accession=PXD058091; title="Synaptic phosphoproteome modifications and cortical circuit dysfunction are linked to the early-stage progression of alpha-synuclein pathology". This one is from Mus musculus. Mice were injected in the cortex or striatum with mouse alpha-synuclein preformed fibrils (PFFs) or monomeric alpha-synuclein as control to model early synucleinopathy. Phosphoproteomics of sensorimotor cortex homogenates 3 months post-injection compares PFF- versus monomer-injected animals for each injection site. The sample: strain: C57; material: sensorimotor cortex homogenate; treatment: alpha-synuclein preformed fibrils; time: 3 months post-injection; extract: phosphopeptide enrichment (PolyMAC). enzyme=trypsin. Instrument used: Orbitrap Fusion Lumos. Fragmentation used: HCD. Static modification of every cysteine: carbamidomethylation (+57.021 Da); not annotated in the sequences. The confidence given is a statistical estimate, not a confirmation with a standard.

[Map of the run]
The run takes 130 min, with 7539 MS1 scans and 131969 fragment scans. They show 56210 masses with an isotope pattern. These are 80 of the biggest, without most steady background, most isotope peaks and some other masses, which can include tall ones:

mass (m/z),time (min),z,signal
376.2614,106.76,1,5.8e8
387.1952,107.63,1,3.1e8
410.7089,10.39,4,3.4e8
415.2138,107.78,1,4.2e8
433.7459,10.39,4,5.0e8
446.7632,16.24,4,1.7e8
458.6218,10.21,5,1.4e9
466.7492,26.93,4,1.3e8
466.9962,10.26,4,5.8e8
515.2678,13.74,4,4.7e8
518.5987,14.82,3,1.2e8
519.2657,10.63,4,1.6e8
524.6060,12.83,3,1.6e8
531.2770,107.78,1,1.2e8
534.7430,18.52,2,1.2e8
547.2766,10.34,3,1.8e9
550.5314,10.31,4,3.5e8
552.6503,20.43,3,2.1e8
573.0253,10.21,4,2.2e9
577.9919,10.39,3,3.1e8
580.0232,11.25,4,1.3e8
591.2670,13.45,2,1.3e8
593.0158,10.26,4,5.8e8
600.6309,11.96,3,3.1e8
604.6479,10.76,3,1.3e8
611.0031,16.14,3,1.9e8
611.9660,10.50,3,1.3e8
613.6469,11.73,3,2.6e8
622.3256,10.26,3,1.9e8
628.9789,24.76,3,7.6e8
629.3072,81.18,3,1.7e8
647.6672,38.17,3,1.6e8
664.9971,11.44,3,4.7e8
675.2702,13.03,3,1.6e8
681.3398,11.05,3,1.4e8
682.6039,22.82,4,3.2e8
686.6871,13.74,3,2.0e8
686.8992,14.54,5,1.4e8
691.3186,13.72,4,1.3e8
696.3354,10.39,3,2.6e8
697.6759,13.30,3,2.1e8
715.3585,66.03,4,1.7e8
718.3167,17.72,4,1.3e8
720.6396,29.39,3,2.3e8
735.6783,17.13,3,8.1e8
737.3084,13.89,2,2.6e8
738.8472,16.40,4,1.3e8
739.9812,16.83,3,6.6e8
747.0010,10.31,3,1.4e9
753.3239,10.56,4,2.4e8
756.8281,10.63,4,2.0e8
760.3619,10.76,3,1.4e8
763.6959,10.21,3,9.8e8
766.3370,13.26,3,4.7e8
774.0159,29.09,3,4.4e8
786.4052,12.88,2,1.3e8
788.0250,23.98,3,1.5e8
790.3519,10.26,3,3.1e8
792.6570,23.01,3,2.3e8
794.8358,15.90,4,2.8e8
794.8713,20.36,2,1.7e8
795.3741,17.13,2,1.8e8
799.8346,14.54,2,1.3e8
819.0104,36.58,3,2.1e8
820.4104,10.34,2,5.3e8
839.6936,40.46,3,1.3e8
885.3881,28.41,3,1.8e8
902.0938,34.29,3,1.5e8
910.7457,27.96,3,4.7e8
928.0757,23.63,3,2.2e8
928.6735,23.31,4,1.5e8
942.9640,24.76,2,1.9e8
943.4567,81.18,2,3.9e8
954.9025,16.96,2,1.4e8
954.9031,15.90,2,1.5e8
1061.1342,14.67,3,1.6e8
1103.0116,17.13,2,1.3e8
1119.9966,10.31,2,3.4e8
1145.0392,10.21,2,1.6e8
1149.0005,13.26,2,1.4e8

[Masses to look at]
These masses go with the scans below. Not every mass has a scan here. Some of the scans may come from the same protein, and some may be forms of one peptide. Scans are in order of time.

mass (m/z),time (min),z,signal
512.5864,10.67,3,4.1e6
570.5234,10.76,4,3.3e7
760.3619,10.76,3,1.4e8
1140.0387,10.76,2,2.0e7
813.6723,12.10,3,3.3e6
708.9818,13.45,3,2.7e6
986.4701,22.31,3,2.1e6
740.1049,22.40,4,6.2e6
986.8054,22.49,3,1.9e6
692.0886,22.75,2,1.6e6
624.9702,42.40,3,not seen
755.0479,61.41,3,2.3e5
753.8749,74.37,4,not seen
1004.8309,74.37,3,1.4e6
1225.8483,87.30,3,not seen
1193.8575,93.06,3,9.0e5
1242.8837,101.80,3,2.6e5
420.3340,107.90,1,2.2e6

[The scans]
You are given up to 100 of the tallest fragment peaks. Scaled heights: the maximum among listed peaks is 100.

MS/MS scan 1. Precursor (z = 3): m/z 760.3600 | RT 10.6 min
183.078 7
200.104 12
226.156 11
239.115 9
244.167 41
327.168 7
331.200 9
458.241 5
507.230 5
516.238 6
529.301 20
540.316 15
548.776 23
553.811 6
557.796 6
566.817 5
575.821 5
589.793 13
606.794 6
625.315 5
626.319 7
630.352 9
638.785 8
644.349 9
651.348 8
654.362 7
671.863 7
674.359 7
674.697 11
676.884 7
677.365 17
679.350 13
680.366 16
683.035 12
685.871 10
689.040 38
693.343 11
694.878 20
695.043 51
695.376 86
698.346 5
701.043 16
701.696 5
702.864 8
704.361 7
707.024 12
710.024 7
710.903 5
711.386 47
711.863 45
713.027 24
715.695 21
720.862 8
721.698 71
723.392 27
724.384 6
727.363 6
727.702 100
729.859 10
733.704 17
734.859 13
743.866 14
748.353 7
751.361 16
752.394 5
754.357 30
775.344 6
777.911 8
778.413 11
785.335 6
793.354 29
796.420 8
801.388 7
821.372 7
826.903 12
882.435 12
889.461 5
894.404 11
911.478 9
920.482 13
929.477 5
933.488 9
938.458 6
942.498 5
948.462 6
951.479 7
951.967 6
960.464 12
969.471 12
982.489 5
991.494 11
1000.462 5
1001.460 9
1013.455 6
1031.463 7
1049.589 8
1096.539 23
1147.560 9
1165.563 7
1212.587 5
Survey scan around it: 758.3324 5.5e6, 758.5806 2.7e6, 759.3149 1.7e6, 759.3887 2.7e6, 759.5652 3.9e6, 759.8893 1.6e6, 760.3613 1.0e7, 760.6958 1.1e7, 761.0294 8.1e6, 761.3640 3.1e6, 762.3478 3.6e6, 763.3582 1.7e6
Interpreted peaks: [(244.17, "y2 +PK"), (331.20, "y3 +S"), (529.30, "y5 +PT"), (793.35, "y7 +PS[Phospho]"), (894.40, "y8 +T"), (1031.46, "y9 +H"), (516.24, "y9++"), (729.86, "y13++"), (200.10, "b2 +AQ"), (821.37, "b7"), (1147.56, "b10 +PTK"), (693.34, "b12++ +TH"), (743.87, "b13++ +T"), (226.16, "y2-H2O"), (695.38, "y7-H3PO4"), (775.34, "y7-H2O"), (796.42, "y8-H3PO4"), (933.49, "y9-H3PO4"), (1013.46, "y9-H2O"), (507.23, "y9-H2O++"), (991.49, "y18-H3PO4++"), (183.08, "b2-NH3"), (239.12, "b3-H2O"), (723.39, "b7-H3PO4"), (1001.46, "b9-H2O"), (1049.59, "b10-H3PO4"), (575.82, "b11-H3PO4++"), (644.35, "b12-H3PO4++"), (694.88, "b13-H3PO4++"), (734.86, "b13-H2O++"), (826.90, "b15-H3PO4++"), (969.47, "b18-H3PO4++"), (727.70, "precursor-H3PO4+++"), (754.36, "precursor-H2O+++")]
Leading candidate: AQGQIRS[Phospho]PTKTHTPS[Phospho]PTSPK [firm]

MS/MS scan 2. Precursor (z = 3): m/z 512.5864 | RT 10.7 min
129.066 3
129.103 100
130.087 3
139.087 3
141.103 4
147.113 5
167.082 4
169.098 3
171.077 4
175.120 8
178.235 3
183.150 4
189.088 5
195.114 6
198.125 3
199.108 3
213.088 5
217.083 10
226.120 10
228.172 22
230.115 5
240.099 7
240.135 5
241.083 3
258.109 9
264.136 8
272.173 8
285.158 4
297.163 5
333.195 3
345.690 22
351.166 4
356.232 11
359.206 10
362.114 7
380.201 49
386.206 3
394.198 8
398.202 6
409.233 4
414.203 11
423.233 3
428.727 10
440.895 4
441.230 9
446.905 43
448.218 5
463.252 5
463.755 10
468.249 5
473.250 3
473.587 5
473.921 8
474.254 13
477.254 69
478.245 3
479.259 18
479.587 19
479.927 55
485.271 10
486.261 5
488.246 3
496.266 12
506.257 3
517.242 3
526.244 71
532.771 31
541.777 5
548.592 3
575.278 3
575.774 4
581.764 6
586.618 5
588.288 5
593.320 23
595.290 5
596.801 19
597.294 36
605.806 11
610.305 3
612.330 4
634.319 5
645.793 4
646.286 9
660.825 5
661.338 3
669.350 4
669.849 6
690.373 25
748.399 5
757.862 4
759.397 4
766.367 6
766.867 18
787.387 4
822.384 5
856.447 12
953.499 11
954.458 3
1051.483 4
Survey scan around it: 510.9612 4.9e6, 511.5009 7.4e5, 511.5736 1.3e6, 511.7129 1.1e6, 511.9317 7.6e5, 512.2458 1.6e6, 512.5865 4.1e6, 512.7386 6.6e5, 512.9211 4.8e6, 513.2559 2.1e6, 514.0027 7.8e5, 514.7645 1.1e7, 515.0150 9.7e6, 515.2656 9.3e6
Interpreted peaks: [(175.12, "y1 +R"), (272.17, "y2 +P"), (359.21, "y3 +S"), (496.27, "y4 +H"), (593.32, "y5 +P"), (297.16, "y5++"), (690.37, "y6 +P"), (345.69, "y6++"), (1051.48, "y9 +PPS[Phospho]"), (526.24, "y9++"), (228.17, "b2 +VK"), (356.23, "b3 +Q"), (485.27, "b4 +E"), (759.40, "y7-H3PO4"), (380.20, "y7-H3PO4++"), (856.45, "y8-H3PO4"), (428.73, "y8-H3PO4++"), (953.50, "y9-H3PO4"), (477.25, "y9-H3PO4++"), (517.24, "y9-H2O++"), (541.78, "y10-H3PO4++"), (581.76, "y10-H2O++"), (605.81, "y11-H3PO4++"), (645.79, "y11-H2O++"), (646.29, "y11-NH3++"), (669.85, "y12-H3PO4++"), (468.25, "b4-NH3"), (748.40, "b7-H3PO4"), (423.23, "b8-H3PO4++"), (479.93, "precursor-H3PO4+++"), (195.11, "PP internal"), (230.12, "QE-CO internal"), (240.10, "QE-H2O internal"), (258.11, "QE internal"), (362.11, "PPS[Phospho] internal"), (386.21, "KQE internal")]
Leading candidate: VKQEPPS[Phospho]PPHSPR [firm]

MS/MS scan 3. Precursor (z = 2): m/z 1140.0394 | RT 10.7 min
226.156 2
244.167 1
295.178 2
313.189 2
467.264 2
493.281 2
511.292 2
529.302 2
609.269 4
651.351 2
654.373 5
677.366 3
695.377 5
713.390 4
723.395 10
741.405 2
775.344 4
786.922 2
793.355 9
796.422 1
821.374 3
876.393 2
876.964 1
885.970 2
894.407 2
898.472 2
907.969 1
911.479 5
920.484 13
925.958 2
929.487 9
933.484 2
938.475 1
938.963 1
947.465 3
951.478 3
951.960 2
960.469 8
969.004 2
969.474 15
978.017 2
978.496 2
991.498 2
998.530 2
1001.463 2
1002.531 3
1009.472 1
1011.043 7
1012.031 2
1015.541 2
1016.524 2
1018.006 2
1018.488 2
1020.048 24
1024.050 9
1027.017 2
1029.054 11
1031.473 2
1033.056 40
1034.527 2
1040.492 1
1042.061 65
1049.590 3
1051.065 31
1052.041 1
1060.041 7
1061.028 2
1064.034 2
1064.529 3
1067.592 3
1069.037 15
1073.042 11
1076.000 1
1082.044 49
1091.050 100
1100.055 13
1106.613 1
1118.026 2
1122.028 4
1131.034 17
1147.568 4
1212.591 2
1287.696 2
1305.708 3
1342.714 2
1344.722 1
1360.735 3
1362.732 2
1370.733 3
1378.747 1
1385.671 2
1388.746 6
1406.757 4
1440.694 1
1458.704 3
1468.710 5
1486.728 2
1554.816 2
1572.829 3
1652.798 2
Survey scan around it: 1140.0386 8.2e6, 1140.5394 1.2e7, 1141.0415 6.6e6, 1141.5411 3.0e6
Same neutral mass as scan 1, at another charge and at about the same time. A modification may sit on another residue here, which would move the fragments between the two sites. Shared peaks include scan 1's b7, b10, y2, y7, y8 and y9.
Interpreted peaks: [(244.17, "y2 +PK"), (609.27, "y5 +PTS[Phospho]"), (793.36, "y7 +PS"), (894.41, "y8 +T"), (1031.47, "y9 +H"), (1458.70, "y13"), (1040.49, "y18++"), (654.37, "b6"), (821.37, "b7 +S[Phospho]"), (1147.57, "b10 +PTK"), (1385.67, "b12 +TH"), (1486.73, "b13 +T"), (226.16, "y2-H2O"), (313.19, "y3-H3PO4"), (511.29, "y5-H3PO4"), (695.38, "y7-H3PO4"), (775.34, "y7-H2O"), (796.42, "y8-H3PO4"), (876.39, "y8-H2O"), (933.48, "y9-H3PO4"), (1034.53, "y10-H3PO4"), (1360.74, "y13-H3PO4"), (1440.69, "y13-H2O"), (991.50, "y18-H3PO4++"), (723.40, "b7-H3PO4"), (1001.46, "b9-H2O"), (1049.59, "b10-H3PO4"), (1287.70, "b12-H3PO4"), (1388.75, "b13-H3PO4"), (1468.71, "b13-H2O"), (1572.83, "b15-H3PO4"), (1652.80, "b15-H2O"), (786.92, "b15-H3PO4++"), (885.97, "b17-H3PO4++"), (925.96, "b17-H2O++"), (969.47, "b18-H3PO4++"), (1018.01, "b19-H3PO4++"), (1091.05, "precursor-H3PO4++"), (1131.03, "precursor-H2O++")]
Leading candidate: AQGQIRS[Phospho]PTKTHTPSPTS[Phospho]PK [good] / AQGQIRS[Phospho]PTKTHTPSPT[Phospho]SPK [speculative]

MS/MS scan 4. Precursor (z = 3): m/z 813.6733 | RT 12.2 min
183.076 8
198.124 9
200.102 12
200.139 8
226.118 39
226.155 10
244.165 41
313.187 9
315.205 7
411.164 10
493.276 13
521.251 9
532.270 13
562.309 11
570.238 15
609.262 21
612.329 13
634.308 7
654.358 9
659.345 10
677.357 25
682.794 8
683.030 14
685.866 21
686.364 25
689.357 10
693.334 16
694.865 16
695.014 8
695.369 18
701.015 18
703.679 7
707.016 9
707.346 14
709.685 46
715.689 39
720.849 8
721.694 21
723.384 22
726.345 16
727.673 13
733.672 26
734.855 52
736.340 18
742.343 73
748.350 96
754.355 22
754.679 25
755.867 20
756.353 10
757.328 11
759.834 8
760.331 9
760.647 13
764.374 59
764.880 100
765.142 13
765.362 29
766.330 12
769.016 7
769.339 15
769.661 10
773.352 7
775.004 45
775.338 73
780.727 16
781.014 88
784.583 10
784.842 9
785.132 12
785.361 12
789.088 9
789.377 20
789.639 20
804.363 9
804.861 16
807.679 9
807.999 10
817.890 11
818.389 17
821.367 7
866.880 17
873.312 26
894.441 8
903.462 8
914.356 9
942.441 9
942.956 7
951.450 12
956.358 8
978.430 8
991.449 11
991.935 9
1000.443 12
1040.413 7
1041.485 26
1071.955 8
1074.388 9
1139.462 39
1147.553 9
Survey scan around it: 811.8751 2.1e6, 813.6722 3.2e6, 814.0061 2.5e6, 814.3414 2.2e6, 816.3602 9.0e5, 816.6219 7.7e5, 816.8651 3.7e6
Relative to scan 3, this peptide measures about 159.93 Da heavier. Recurring here: that scan's b6, b7, b10, y2 and y5.
Interpreted peaks: [(244.17, "y2 +PK"), (411.16, "y3 +S[Phospho]"), (609.26, "y5 +PT"), (873.31, "y7 +PS[Phospho]"), (200.10, "b2 +AQ"), (654.36, "b6"), (821.37, "b7 +S[Phospho]"), (1147.55, "b10 +PTK"), (693.33, "b12++ +TH"), (226.16, "y2-H2O"), (313.19, "y3-H3PO4"), (775.34, "y7-H3PO4"), (956.36, "y8-H3PO4"), (183.08, "b2-NH3"), (723.38, "b7-H3PO4"), (734.86, "b13-H3PO4++"), (866.88, "b15-H3PO4++"), (781.01, "precursor-H3PO4+++"), (808.00, "precursor-NH3+++")]
Leading candidate: AQGQIRS[Phospho]PTKTHT[Phospho]PS[Phospho]PTS[Phospho]PK [fair]

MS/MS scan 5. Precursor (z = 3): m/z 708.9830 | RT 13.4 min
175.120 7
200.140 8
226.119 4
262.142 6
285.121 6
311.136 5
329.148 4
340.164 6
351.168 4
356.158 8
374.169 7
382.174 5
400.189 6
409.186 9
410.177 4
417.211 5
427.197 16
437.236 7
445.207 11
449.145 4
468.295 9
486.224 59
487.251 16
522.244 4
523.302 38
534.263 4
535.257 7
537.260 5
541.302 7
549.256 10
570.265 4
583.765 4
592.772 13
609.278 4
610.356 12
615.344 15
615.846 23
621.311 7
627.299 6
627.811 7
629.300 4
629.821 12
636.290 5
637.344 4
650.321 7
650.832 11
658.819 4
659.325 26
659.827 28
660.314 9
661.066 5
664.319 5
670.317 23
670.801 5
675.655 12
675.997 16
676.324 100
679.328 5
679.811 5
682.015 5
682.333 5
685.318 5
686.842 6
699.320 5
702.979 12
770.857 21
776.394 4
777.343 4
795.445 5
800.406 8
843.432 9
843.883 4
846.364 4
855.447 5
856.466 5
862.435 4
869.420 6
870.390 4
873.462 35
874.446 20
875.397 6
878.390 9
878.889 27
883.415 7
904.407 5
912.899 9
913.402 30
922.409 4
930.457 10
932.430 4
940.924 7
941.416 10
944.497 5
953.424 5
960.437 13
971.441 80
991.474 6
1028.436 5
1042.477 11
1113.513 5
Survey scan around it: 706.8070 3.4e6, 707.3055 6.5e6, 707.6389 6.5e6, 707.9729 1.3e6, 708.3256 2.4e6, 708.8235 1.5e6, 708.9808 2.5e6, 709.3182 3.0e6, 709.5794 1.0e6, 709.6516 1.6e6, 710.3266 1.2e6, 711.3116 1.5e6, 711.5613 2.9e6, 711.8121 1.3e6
Interpreted peaks: [(262.14, "y2 +DK"), (487.25, "y4 +PQ"), (941.42, "y8"), (1028.44, "y9 +S"), (800.41, "b7"), (960.44, "b8 +C"), (549.26, "b9++ +H"), (592.77, "b10++ +S"), (636.29, "b11++ +S"), (679.81, "b12++ +S"), (843.43, "y8-H3PO4"), (930.46, "y9-H3PO4"), (534.26, "y10-H3PO4++"), (843.88, "y15-H3PO4++"), (583.77, "b10-H2O++"), (670.80, "b12-H2O++"), (770.86, "b14-H3PO4++"), (883.42, "b16-H3PO4++"), (940.92, "b17-H3PO4++"), (676.32, "precursor-H3PO4+++"), (702.98, "precursor-H2O+++")]
Leading candidate: SPRPQSFCHSSSIS[Phospho]PQDK [fair] / SPRPQSFCHSSS[Phospho]ISPQDK [speculative]

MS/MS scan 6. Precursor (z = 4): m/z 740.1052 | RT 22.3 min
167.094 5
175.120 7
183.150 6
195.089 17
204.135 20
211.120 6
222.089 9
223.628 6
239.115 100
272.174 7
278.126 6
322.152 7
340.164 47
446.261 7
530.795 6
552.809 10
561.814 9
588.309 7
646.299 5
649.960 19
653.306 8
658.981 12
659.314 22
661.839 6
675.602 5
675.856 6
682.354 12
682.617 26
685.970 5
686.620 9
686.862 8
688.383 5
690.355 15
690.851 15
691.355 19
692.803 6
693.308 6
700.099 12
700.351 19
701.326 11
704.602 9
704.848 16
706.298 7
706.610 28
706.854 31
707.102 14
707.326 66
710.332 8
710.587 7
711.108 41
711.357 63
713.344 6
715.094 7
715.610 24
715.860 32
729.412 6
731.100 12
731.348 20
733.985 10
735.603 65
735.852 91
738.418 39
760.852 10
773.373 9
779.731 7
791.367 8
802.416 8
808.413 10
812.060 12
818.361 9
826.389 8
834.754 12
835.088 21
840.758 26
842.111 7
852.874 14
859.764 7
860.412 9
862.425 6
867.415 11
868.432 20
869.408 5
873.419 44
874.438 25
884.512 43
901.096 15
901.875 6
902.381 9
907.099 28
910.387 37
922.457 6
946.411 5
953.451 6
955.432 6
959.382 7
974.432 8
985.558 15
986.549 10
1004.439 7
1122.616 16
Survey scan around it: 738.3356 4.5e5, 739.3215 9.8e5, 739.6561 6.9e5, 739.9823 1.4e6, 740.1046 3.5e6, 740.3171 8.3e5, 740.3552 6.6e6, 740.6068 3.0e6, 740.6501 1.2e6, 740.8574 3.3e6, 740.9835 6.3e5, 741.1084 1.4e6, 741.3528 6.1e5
Interpreted peaks: [(204.14, "y2 +GK"), (167.09, "y3++ +E"), (446.26, "y4 +L"), (884.51, "y8"), (985.56, "y9 +T"), (1122.62, "y10 +H"), (561.81, "y10++"), (738.42, "y13++ +PQK"), (922.46, "y16++ +SNS[Phospho]"), (690.36, "y18+++ +PK"), (812.06, "y21+++ +PTS[Phospho]"), (873.42, "y23+++ +PS"), (907.10, "y24+++ +T"), (239.12, "b2 +TH"), (340.16, "b3 +T"), (552.81, "y10-H2O++"), (729.41, "y13-H2O++"), (322.15, "b3-H2O"), (791.37, "b8-H3PO4"), (692.80, "b13-H3PO4++"), (869.41, "b16-H3PO4++"), (211.12, "a2"), (715.61, "precursor-H3PO4++++"), (735.60, "precursor-H2O++++"), (735.85, "precursor-NH3++++"), (693.31, "b13-H3PO4++ M+1"), (715.86, "precursor-H3PO4++++ M+1")]
Leading candidate: THTPSPTS[Phospho]PKSNS[Phospho]PQKHTPVLELEGK [speculative] / THTPS[Phospho]PTSPKSNS[Phospho]PQKHTPVLELEGK [speculative] / THTPSPTS[Phospho]PKS[Phospho]NSPQKHTPVLELEGK [speculative] / THTPS[Phospho]PTSPKS[Phospho]NSPQKHTPVLELEGK [speculative]

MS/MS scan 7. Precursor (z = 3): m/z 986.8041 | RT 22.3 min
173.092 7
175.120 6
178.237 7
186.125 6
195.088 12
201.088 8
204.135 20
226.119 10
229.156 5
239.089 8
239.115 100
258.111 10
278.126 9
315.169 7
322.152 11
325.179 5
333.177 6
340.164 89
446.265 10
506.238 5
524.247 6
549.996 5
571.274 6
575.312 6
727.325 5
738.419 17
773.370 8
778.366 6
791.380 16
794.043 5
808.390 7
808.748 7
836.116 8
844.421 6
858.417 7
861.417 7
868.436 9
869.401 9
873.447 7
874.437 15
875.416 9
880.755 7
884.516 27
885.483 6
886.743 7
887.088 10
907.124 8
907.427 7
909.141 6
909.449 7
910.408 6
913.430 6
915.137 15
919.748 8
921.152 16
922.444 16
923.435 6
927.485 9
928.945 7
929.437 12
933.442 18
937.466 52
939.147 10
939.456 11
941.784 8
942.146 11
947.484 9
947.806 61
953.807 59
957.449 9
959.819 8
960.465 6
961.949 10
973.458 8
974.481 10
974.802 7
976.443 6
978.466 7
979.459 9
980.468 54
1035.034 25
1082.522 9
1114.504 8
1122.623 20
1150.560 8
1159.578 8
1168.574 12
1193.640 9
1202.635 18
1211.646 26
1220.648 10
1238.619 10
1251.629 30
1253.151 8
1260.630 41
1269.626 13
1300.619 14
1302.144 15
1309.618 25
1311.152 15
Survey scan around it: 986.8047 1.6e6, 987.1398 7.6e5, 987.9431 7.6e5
Interpreted peaks: [(204.14, "y2 +GK"), (333.18, "y3 +E"), (446.27, "y4 +L"), (575.31, "y5 +E"), (884.52, "y8 +PVL"), (1122.62, "y10 +HT"), (738.42, "y13++ +PQK"), (922.44, "y16++ +SNS[Phospho]"), (1035.03, "y18++ +PK"), (1309.62, "y23++"), (239.12, "b2 +TH"), (340.16, "b3 +T"), (524.25, "b5 +PS"), (1114.50, "b10"), (186.13, "y2-H2O"), (315.17, "y3-H2O"), (1168.57, "y21-H3PO4++"), (1260.63, "y23-H3PO4++"), (1300.62, "y23-H2O++"), (1311.15, "y24-H3PO4++"), (322.15, "b3-H2O"), (506.24, "b5-H2O"), (791.38, "b8-H3PO4"), (869.40, "b16-H3PO4++"), (953.81, "precursor-H3PO4+++"), (980.47, "precursor-H2O+++"), (226.12, "PQ internal")]
Leading candidate: THTPSPTS[Phospho]PKSNS[Phospho]PQKHTPVLELEGK picked at isotope +1 [tentative] / THTPSPTS[Phospho]PKS[Phospho]NSPQKHTPVLELEGK picked at isotope +1 [speculative] / THTPSPT[Phospho]SPKSNS[Phospho]PQKHTPVLELEGK picked at isotope +1 [speculative] / THTPS[Phospho]PTSPKSNS[Phospho]PQKHTPVLELEGK picked at isotope +1 [speculative]

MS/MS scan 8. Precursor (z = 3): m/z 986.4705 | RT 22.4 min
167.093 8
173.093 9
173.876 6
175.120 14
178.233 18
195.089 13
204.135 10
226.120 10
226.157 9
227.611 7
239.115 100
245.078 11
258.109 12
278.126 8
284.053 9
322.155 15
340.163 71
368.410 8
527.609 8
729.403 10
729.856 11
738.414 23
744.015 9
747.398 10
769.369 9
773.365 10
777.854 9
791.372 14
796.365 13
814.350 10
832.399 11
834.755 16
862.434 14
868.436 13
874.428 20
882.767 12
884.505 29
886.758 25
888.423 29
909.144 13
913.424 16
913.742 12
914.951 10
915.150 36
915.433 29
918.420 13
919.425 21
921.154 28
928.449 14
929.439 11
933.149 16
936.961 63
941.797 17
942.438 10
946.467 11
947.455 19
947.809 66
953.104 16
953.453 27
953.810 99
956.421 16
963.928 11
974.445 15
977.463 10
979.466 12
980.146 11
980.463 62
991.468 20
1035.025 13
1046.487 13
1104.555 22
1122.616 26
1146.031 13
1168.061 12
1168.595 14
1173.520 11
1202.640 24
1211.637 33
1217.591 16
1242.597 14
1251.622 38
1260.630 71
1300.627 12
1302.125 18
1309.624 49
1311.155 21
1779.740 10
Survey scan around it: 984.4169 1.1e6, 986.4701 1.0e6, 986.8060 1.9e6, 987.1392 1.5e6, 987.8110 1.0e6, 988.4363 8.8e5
Interpreted peaks: [(204.14, "y2 +GK"), (167.09, "y3++ +E"), (884.51, "y8"), (1122.62, "y10 +HT"), (738.41, "y13++ +PQK"), (1035.03, "y18++"), (1217.59, "y21++ +PTS[Phospho]"), (1309.62, "y23++ +PS"), (239.12, "b2 +TH"), (340.16, "b3 +T"), (729.40, "y13-H2O++"), (1168.60, "y21-H3PO4++"), (1260.63, "y23-H3PO4++"), (1300.63, "y23-H2O++"), (1311.16, "y24-H3PO4++"), (322.16, "b3-H2O"), (791.37, "b8-H3PO4"), (888.42, "b9-H3PO4"), (953.81, "precursor-H3PO4+++"), (980.46, "precursor-H2O+++")]
Leading candidate: THTPSPTS[Phospho]PKSNS[Phospho]PQKHTPVLELEGK [tentative] / THTPSPTS[Phospho]PKS[Phospho]NSPQKHTPVLELEGK [speculative] / THTPSPT[Phospho]SPKSNS[Phospho]PQKHTPVLELEGK [speculative] / THTPS[Phospho]PTSPKSNS[Phospho]PQKHTPVLELEGK [speculative]

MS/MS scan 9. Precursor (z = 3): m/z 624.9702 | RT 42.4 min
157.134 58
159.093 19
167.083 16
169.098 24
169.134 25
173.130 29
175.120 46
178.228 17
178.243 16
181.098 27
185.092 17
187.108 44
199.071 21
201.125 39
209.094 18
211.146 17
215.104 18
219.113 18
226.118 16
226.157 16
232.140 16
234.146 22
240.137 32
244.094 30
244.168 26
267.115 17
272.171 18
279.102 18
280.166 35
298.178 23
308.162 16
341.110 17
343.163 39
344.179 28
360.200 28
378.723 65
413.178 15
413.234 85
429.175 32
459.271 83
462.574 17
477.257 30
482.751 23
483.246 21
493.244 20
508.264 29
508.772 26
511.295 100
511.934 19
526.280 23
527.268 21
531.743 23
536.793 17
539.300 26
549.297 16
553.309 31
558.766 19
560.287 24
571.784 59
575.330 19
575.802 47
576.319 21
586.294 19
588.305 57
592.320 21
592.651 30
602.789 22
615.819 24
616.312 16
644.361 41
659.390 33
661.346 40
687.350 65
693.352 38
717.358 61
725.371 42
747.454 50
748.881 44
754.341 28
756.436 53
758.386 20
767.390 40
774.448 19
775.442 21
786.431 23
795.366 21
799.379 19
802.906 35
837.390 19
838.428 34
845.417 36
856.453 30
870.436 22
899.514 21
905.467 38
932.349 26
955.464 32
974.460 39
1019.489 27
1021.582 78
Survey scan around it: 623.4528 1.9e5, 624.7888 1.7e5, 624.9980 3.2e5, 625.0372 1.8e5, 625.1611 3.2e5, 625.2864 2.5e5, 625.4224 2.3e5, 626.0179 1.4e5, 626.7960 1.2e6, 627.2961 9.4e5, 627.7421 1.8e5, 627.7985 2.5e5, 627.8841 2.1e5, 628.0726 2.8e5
Interpreted peaks: [(175.12, "y1 +R"), (232.14, "y2 +G"), (360.20, "y3 +Q"), (459.27, "y4 +V"), (659.39, "y6 +SL"), (756.44, "y7 +P"), (378.72, "y7++"), (560.29, "y10++ +PVS[Phospho]"), (754.34, "b7"), (413.23, "y8-H3PO4++"), (1021.58, "y10-H3PO4"), (511.30, "y10-H3PO4++"), (209.09, "b2-H2O"), (308.16, "b3-H2O"), (493.24, "b5-H2O"), (1019.49, "b10-H3PO4"), (298.18, "a3"), (429.18, "ANQD internal")]
Leading candidate: EPVANQDPVS[Phospho]PSLVQGR [firm]

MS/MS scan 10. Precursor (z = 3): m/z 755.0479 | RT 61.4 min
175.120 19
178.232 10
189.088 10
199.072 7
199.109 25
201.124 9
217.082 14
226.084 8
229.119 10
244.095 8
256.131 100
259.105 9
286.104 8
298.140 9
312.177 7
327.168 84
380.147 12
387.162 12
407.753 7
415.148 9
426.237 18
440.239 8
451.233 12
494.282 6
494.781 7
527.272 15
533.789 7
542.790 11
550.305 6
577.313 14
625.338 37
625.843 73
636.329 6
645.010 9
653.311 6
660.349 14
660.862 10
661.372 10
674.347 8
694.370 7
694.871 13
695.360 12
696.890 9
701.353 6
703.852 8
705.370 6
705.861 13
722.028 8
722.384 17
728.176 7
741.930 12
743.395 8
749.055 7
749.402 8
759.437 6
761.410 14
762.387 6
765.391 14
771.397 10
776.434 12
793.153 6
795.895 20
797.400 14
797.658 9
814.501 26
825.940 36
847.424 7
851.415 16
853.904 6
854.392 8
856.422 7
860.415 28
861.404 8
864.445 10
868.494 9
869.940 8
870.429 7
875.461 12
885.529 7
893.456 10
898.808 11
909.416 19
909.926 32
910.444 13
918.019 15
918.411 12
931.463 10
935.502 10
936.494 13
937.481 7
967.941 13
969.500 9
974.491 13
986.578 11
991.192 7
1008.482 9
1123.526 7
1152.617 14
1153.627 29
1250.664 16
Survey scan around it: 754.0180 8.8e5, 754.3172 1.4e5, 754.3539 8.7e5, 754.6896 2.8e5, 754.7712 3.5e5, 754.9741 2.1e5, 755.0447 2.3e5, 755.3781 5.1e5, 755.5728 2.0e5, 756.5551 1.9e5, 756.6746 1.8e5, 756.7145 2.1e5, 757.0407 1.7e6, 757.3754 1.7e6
Interpreted peaks: [(175.12, "y1 +R"), (814.50, "y7"), (407.75, "y7++"), (885.53, "y8 +A"), (986.58, "y9 +T"), (741.93, "y14++"), (645.01, "y18+++"), (244.10, "b2 +EN"), (776.43, "y15-H3PO4++"), (918.02, "y18-H3PO4++"), (226.08, "b2-H2O"), (722.38, "precursor-H3PO4+++"), (749.06, "precursor-H2O+++")]
Leading candidate: ENSPSVS[Phospho]PTANITAPFGLKPR [good] / ENSPS[Phospho]VSPTANITAPFGLKPR [speculative]

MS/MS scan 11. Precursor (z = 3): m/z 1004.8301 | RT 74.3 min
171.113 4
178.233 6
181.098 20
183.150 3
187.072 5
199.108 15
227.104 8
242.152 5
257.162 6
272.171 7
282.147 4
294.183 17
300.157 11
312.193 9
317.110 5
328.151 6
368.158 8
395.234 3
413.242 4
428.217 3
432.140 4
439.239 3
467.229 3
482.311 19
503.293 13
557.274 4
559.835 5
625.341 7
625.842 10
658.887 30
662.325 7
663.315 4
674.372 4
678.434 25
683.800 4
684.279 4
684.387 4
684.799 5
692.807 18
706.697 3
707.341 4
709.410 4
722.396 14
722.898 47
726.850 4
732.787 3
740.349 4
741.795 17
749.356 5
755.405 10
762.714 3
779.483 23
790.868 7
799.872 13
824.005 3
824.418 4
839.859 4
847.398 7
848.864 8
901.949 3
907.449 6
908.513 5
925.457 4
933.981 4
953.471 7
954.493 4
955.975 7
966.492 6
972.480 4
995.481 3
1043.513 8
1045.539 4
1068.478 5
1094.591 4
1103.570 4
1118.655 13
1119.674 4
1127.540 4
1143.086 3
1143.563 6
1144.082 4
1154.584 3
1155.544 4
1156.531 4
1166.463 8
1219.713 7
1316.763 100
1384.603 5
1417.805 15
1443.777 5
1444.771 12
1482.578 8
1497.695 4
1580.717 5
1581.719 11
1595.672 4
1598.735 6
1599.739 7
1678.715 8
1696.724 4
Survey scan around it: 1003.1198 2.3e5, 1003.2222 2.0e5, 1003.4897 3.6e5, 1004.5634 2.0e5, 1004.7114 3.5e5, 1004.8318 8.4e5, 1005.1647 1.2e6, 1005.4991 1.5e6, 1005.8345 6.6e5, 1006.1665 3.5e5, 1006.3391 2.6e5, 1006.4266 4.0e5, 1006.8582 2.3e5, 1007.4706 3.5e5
Interpreted peaks: [(272.17, "y2 +PR"), (482.31, "y4 +PL"), (678.43, "y6 +PV"), (779.48, "y7 +T"), (908.51, "y8 +E"), (503.29, "y9++ +P"), (1118.66, "y10 +L"), (559.84, "y10++"), (1219.71, "y11 +T"), (1316.76, "y12 +P"), (658.89, "y12++"), (1417.81, "y13 +T"), (709.41, "y13++"), (966.49, "y26+++"), (187.07, "b2 +DA"), (300.16, "b3 +I"), (428.22, "b4 +Q"), (755.41, "b7 +KQA"), (1166.46, "b10 +S[Phospho]ED"), (684.28, "b12++ +SN"), (1482.58, "b13 +D"), (741.80, "b13++"), (1595.67, "b14 +L"), (1696.72, "b15 +T"), (848.86, "b15++"), (1156.53, "y21-NH3++"), (282.15, "b3-H2O"), (824.42, "b8-H3PO4"), (953.47, "b9-H3PO4"), (1155.54, "b11-H3PO4"), (1384.60, "b13-H3PO4"), (692.81, "b13-H3PO4++"), (732.79, "b13-H2O++"), (1497.70, "b14-H3PO4"), (749.36, "b14-H3PO4++"), (1598.74, "b15-H3PO4"), (1678.72, "b15-H2O"), (799.87, "b15-H3PO4++"), (839.86, "b15-H2O++"), (171.11, "TP-CO internal"), (181.10, "TP-H2O internal"), (199.11, "TP internal"), (227.10, "PE internal"), (242.15, "IQ internal"), (257.16, "QK internal"), (294.18, "PVP internal"), (312.19, "LTP internal"), (317.11, "DSN internal"), (328.15, "PET internal"), (395.23, "TPVP internal"), (413.24, "LTPT internal"), (432.14, "DSND internal"), (1599.74, "b15-H3PO4 M+1")]
Leading candidate: DAIQKQAS[Phospho]EDSNDLTPTLPETPVPLPR [good] / DAIQKQASEDS[Phospho]NDLTPTLPETPVPLPR [speculative]

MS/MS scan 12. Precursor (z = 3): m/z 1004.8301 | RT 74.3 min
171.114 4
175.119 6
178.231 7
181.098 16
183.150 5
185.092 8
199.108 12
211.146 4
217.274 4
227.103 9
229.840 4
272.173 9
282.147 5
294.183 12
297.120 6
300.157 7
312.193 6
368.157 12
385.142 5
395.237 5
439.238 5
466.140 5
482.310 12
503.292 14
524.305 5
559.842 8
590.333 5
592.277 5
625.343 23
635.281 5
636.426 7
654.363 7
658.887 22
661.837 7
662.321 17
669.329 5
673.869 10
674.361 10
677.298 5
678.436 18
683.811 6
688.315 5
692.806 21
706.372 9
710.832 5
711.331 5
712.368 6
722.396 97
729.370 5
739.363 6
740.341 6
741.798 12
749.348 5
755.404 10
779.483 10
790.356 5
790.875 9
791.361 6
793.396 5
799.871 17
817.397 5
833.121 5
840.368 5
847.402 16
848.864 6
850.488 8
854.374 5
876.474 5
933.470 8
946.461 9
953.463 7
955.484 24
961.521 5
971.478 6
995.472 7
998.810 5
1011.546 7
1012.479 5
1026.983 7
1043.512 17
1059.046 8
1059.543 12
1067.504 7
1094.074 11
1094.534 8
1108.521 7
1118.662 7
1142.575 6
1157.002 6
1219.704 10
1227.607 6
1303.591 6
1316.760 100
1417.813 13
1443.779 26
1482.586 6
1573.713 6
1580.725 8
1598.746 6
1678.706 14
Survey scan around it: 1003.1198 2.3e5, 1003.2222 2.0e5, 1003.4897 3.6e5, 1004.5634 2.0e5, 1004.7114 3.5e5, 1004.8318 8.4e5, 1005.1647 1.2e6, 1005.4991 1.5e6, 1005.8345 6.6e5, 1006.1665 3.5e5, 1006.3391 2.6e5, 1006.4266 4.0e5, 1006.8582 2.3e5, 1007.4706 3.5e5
The same precursor as scan 11 and at about the same time. A modification may sit on another residue here, which would move the fragments between the two sites. Recurring here: scan 11's y7, y9++, y10, y10++, y11, y12, y12++ and y13.
Interpreted peaks: [(175.12, "y1 +R"), (272.17, "y2 +P"), (482.31, "y4 +PL"), (678.44, "y6 +PV"), (779.48, "y7 +T"), (503.29, "y9++ +PE"), (1118.66, "y10 +L"), (559.84, "y10++"), (1219.70, "y11 +T"), (1316.76, "y12 +P"), (658.89, "y12++"), (1417.81, "y13 +T"), (300.16, "b3 +DAI"), (755.40, "b7"), (971.48, "b9 +SE"), (1482.59, "b13"), (741.80, "b13++"), (848.86, "b15++ +LT"), (955.48, "y17-NH3++"), (1012.48, "y18-H2O++"), (282.15, "b3-H2O"), (953.46, "b9-H2O"), (635.28, "b12-H3PO4++"), (692.81, "b13-H3PO4++"), (749.35, "b14-H3PO4++"), (1598.75, "b15-H3PO4"), (1678.71, "b15-H2O"), (799.87, "b15-H3PO4++"), (998.81, "precursor-H2O+++"), (294.18, "PVP internal"), (312.19, "LTP internal")]
Leading candidate: DAIQKQASEDS[Phospho]NDLTPTLPETPVPLPR [fair] / DAIQKQAS[Phospho]EDSNDLTPTLPETPVPLPR [speculative]

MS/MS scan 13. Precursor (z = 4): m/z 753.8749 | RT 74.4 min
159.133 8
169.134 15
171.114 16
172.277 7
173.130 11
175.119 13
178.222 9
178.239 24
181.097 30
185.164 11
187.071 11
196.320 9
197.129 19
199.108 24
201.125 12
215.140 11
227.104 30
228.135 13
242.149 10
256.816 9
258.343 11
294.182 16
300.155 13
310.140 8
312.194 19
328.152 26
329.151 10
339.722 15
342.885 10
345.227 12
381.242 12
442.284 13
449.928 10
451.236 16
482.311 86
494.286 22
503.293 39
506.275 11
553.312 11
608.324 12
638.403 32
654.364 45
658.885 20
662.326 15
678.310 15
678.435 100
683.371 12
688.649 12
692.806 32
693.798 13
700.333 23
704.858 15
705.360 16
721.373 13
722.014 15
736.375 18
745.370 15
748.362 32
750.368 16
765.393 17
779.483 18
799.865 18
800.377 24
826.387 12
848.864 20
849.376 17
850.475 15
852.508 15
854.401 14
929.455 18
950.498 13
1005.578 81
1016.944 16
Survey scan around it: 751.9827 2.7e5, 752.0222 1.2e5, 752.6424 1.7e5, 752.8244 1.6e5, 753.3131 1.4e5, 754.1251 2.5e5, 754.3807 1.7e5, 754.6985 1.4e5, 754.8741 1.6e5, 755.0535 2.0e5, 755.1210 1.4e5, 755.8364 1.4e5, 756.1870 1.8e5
Same neutral mass as scan 11, at another charge and at about the same time. The peaks in common include scan 11's b2, b3, b15++, y4, y6, y7, y9++ and y12++.
Interpreted peaks: [(175.12, "y1 +R"), (482.31, "y4 +PLP"), (678.44, "y6 +PV"), (339.72, "y6++"), (779.48, "y7 +T"), (1005.58, "y9 +PE"), (503.29, "y9++"), (658.89, "y12++ +PTL"), (187.07, "b2 +DA"), (300.16, "b3 +I"), (848.86, "b15++"), (381.24, "y7-H2O++"), (494.29, "y9-H2O++"), (692.81, "b13-H3PO4++"), (799.87, "b15-H3PO4++"), (294.18, "PVP internal"), (310.14, "PET-H2O internal"), (312.19, "LTP internal"), (328.15, "PET internal")]
Leading candidate: DAIQKQAS[Phospho]EDSNDLTPTLPETPVPLPR [tentative] / DAIQKQASEDS[Phospho]NDLTPTLPETPVPLPR [speculative]

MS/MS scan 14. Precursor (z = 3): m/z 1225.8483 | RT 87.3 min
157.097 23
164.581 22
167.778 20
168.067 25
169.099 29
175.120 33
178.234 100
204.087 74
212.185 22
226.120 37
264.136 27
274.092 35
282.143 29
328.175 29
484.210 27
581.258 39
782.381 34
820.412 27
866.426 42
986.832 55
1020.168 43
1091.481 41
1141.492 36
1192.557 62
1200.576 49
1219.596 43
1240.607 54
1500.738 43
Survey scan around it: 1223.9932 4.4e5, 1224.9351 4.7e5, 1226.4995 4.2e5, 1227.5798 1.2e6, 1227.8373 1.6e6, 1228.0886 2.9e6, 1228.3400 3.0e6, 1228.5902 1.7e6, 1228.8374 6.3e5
Interpreted peaks: no assignments
Leading candidate: no peptide assigned

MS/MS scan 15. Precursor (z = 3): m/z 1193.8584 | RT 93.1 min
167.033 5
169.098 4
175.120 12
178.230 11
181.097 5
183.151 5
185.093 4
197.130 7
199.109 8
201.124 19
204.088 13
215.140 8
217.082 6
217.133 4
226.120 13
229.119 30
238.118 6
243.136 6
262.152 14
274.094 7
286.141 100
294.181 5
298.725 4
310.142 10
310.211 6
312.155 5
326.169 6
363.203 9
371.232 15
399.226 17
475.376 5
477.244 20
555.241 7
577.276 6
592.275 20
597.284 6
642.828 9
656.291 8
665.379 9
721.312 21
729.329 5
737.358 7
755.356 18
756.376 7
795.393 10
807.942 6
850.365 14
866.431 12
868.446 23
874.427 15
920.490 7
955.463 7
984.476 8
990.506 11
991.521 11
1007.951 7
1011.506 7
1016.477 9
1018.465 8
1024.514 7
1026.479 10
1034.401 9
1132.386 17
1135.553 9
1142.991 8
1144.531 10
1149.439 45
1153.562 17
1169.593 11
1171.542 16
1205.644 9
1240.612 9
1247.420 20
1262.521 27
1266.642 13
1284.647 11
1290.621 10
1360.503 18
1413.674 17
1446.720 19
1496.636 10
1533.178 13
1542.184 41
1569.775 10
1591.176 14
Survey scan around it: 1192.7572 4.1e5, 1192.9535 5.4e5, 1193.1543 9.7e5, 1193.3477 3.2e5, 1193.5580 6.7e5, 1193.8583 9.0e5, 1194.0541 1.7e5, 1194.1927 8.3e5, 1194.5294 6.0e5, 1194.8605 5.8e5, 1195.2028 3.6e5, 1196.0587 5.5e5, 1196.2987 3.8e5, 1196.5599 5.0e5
Interpreted peaks: [(175.12, "y1 +R"), (262.15, "y2 +S"), (363.20, "y3 +T"), (477.24, "y4 +N"), (592.28, "y5 +D"), (721.31, "y6 +E"), (850.37, "y7 +E"), (1132.39, "y9 +S[Phospho]D"), (1247.42, "y10 +D"), (1360.50, "y11 +I"), (1591.18, "y29++"), (229.12, "b2 +DL"), (286.14, "b3 +G"), (399.23, "b4 +L"), (795.39, "b8"), (866.43, "b9 +A"), (1569.78, "b16"), (1034.40, "y9-H3PO4"), (1149.44, "y10-H3PO4"), (1262.52, "y11-H3PO4"), (1542.18, "y29-H3PO4++"), (201.12, "a2"), (371.23, "a4"), (215.14, "EL-CO internal"), (217.08, "SE internal"), (243.14, "EL internal"), (310.14, "PPD internal"), (555.24, "PPDSAS internal")]
Leading candidate: DLGLPPDSASTVLSSELESSSFIDS[Phospho]DEEDNTSR [firm]

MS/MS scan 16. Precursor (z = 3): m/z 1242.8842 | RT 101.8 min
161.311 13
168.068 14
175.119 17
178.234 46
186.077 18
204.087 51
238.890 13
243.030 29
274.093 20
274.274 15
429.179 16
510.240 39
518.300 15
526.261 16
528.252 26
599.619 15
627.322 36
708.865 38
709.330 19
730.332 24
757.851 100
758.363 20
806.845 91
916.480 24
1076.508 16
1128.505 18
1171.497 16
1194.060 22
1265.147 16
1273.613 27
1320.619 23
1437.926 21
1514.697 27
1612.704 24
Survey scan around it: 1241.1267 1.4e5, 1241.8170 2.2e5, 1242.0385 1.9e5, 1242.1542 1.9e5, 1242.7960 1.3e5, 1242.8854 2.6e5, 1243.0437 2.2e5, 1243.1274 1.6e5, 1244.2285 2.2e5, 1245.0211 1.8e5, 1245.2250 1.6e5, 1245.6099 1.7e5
Interpreted peaks: [(175.12, "y1 +R"), (518.30, "y4 +TEL"), (916.48, "y8"), (806.85, "y14++"), (1171.50, "y21++"), (429.18, "b4"), (528.25, "b5 +V"), (627.32, "b6 +V"), (1128.51, "b10"), (709.33, "y13-H3PO4++"), (1514.70, "y14-H3PO4"), (757.85, "y14-H3PO4++"), (510.24, "b5-H2O"), (1612.70, "b15-NH3")]
Leading candidate: [Gln->pyro-Glu]-QVMSVVQDEESGLPFEAGVEPPS[Phospho]PAS[Phospho]PDSVTELR [good]

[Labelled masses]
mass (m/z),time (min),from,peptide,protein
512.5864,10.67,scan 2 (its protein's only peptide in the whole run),VKQEPPS[Phospho]PPHSPR,Hsf1 (rests on one peptide)
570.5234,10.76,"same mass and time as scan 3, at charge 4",AQGQIRS[Phospho]PTKTHTPSPTS[Phospho]PK (site uncertain),Cap2
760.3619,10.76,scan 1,AQGQIRS[Phospho]PTKTHTPS[Phospho]PTSPK,Cap2
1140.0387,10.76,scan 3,AQGQIRS[Phospho]PTKTHTPSPTS[Phospho]PK (site uncertain),Cap2
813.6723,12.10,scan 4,AQGQIRS[Phospho]PTKTHT[Phospho]PS[Phospho]PTS[Phospho]PK (uncertain),"Cap2, if the peptide is right"
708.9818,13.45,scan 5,SPRPQSFCHSSSIS[Phospho]PQDK (site uncertain),Asap1
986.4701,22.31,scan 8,THTPSPTS[Phospho]PKSNS[Phospho]PQKHTPVLELEGK (site uncertain),Cap2
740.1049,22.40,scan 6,THTPSPTS[Phospho]PKSNS[Phospho]PQKHTPVLELEGK (site uncertain),Cap2
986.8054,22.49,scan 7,THTPSPTS[Phospho]PKSNS[Phospho]PQKHTPVLELEGK picked at isotope +1 (site uncertain),Cap2
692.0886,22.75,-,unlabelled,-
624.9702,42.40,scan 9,EPVANQDPVS[Phospho]PSLVQGR,Chrm2
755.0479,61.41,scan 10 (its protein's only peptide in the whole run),ENSPSVS[Phospho]PTANITAPFGLKPR (site uncertain),Lrch1 (rests on one peptide)
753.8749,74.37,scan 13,DAIQKQAS[Phospho]EDSNDLTPTLPETPVPLPR (site uncertain),Asap1
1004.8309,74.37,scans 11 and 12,DAIQKQAS[Phospho]EDSNDLTPTLPETPVPLPR (site uncertain),Asap1
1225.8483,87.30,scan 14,unlabelled,-
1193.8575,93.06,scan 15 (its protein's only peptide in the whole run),DLGLPPDSASTVLSSELESSSFIDS[Phospho]DEEDNTSR,Dvl1 (rests on one peptide)
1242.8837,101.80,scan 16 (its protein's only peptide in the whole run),[Gln->pyro-Glu]-QVMSVVQDEESGLPFEAGVEPPS[Phospho]PAS[Phospho]PDSVTELR,Niban2 (rests on one peptide)
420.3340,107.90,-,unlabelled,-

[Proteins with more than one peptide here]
- Scans 1, 3, 6, 7 and 8: 2 peptides of Adenylyl cyclase-associated protein 2 (Cap2, Q9CYT6). These scans cover residues 294-329 of its 476 residues. Scan 4 may belong here too.
- Scans 5, 11, 12 and 13: 2 peptides of Arf-GAP with SH3 domain, ANK repeat and PH domain-containing protein 1 (Asap1, Q9QWY8). These scans cover residues 748-765 and 1052-1078 of its 1147 residues.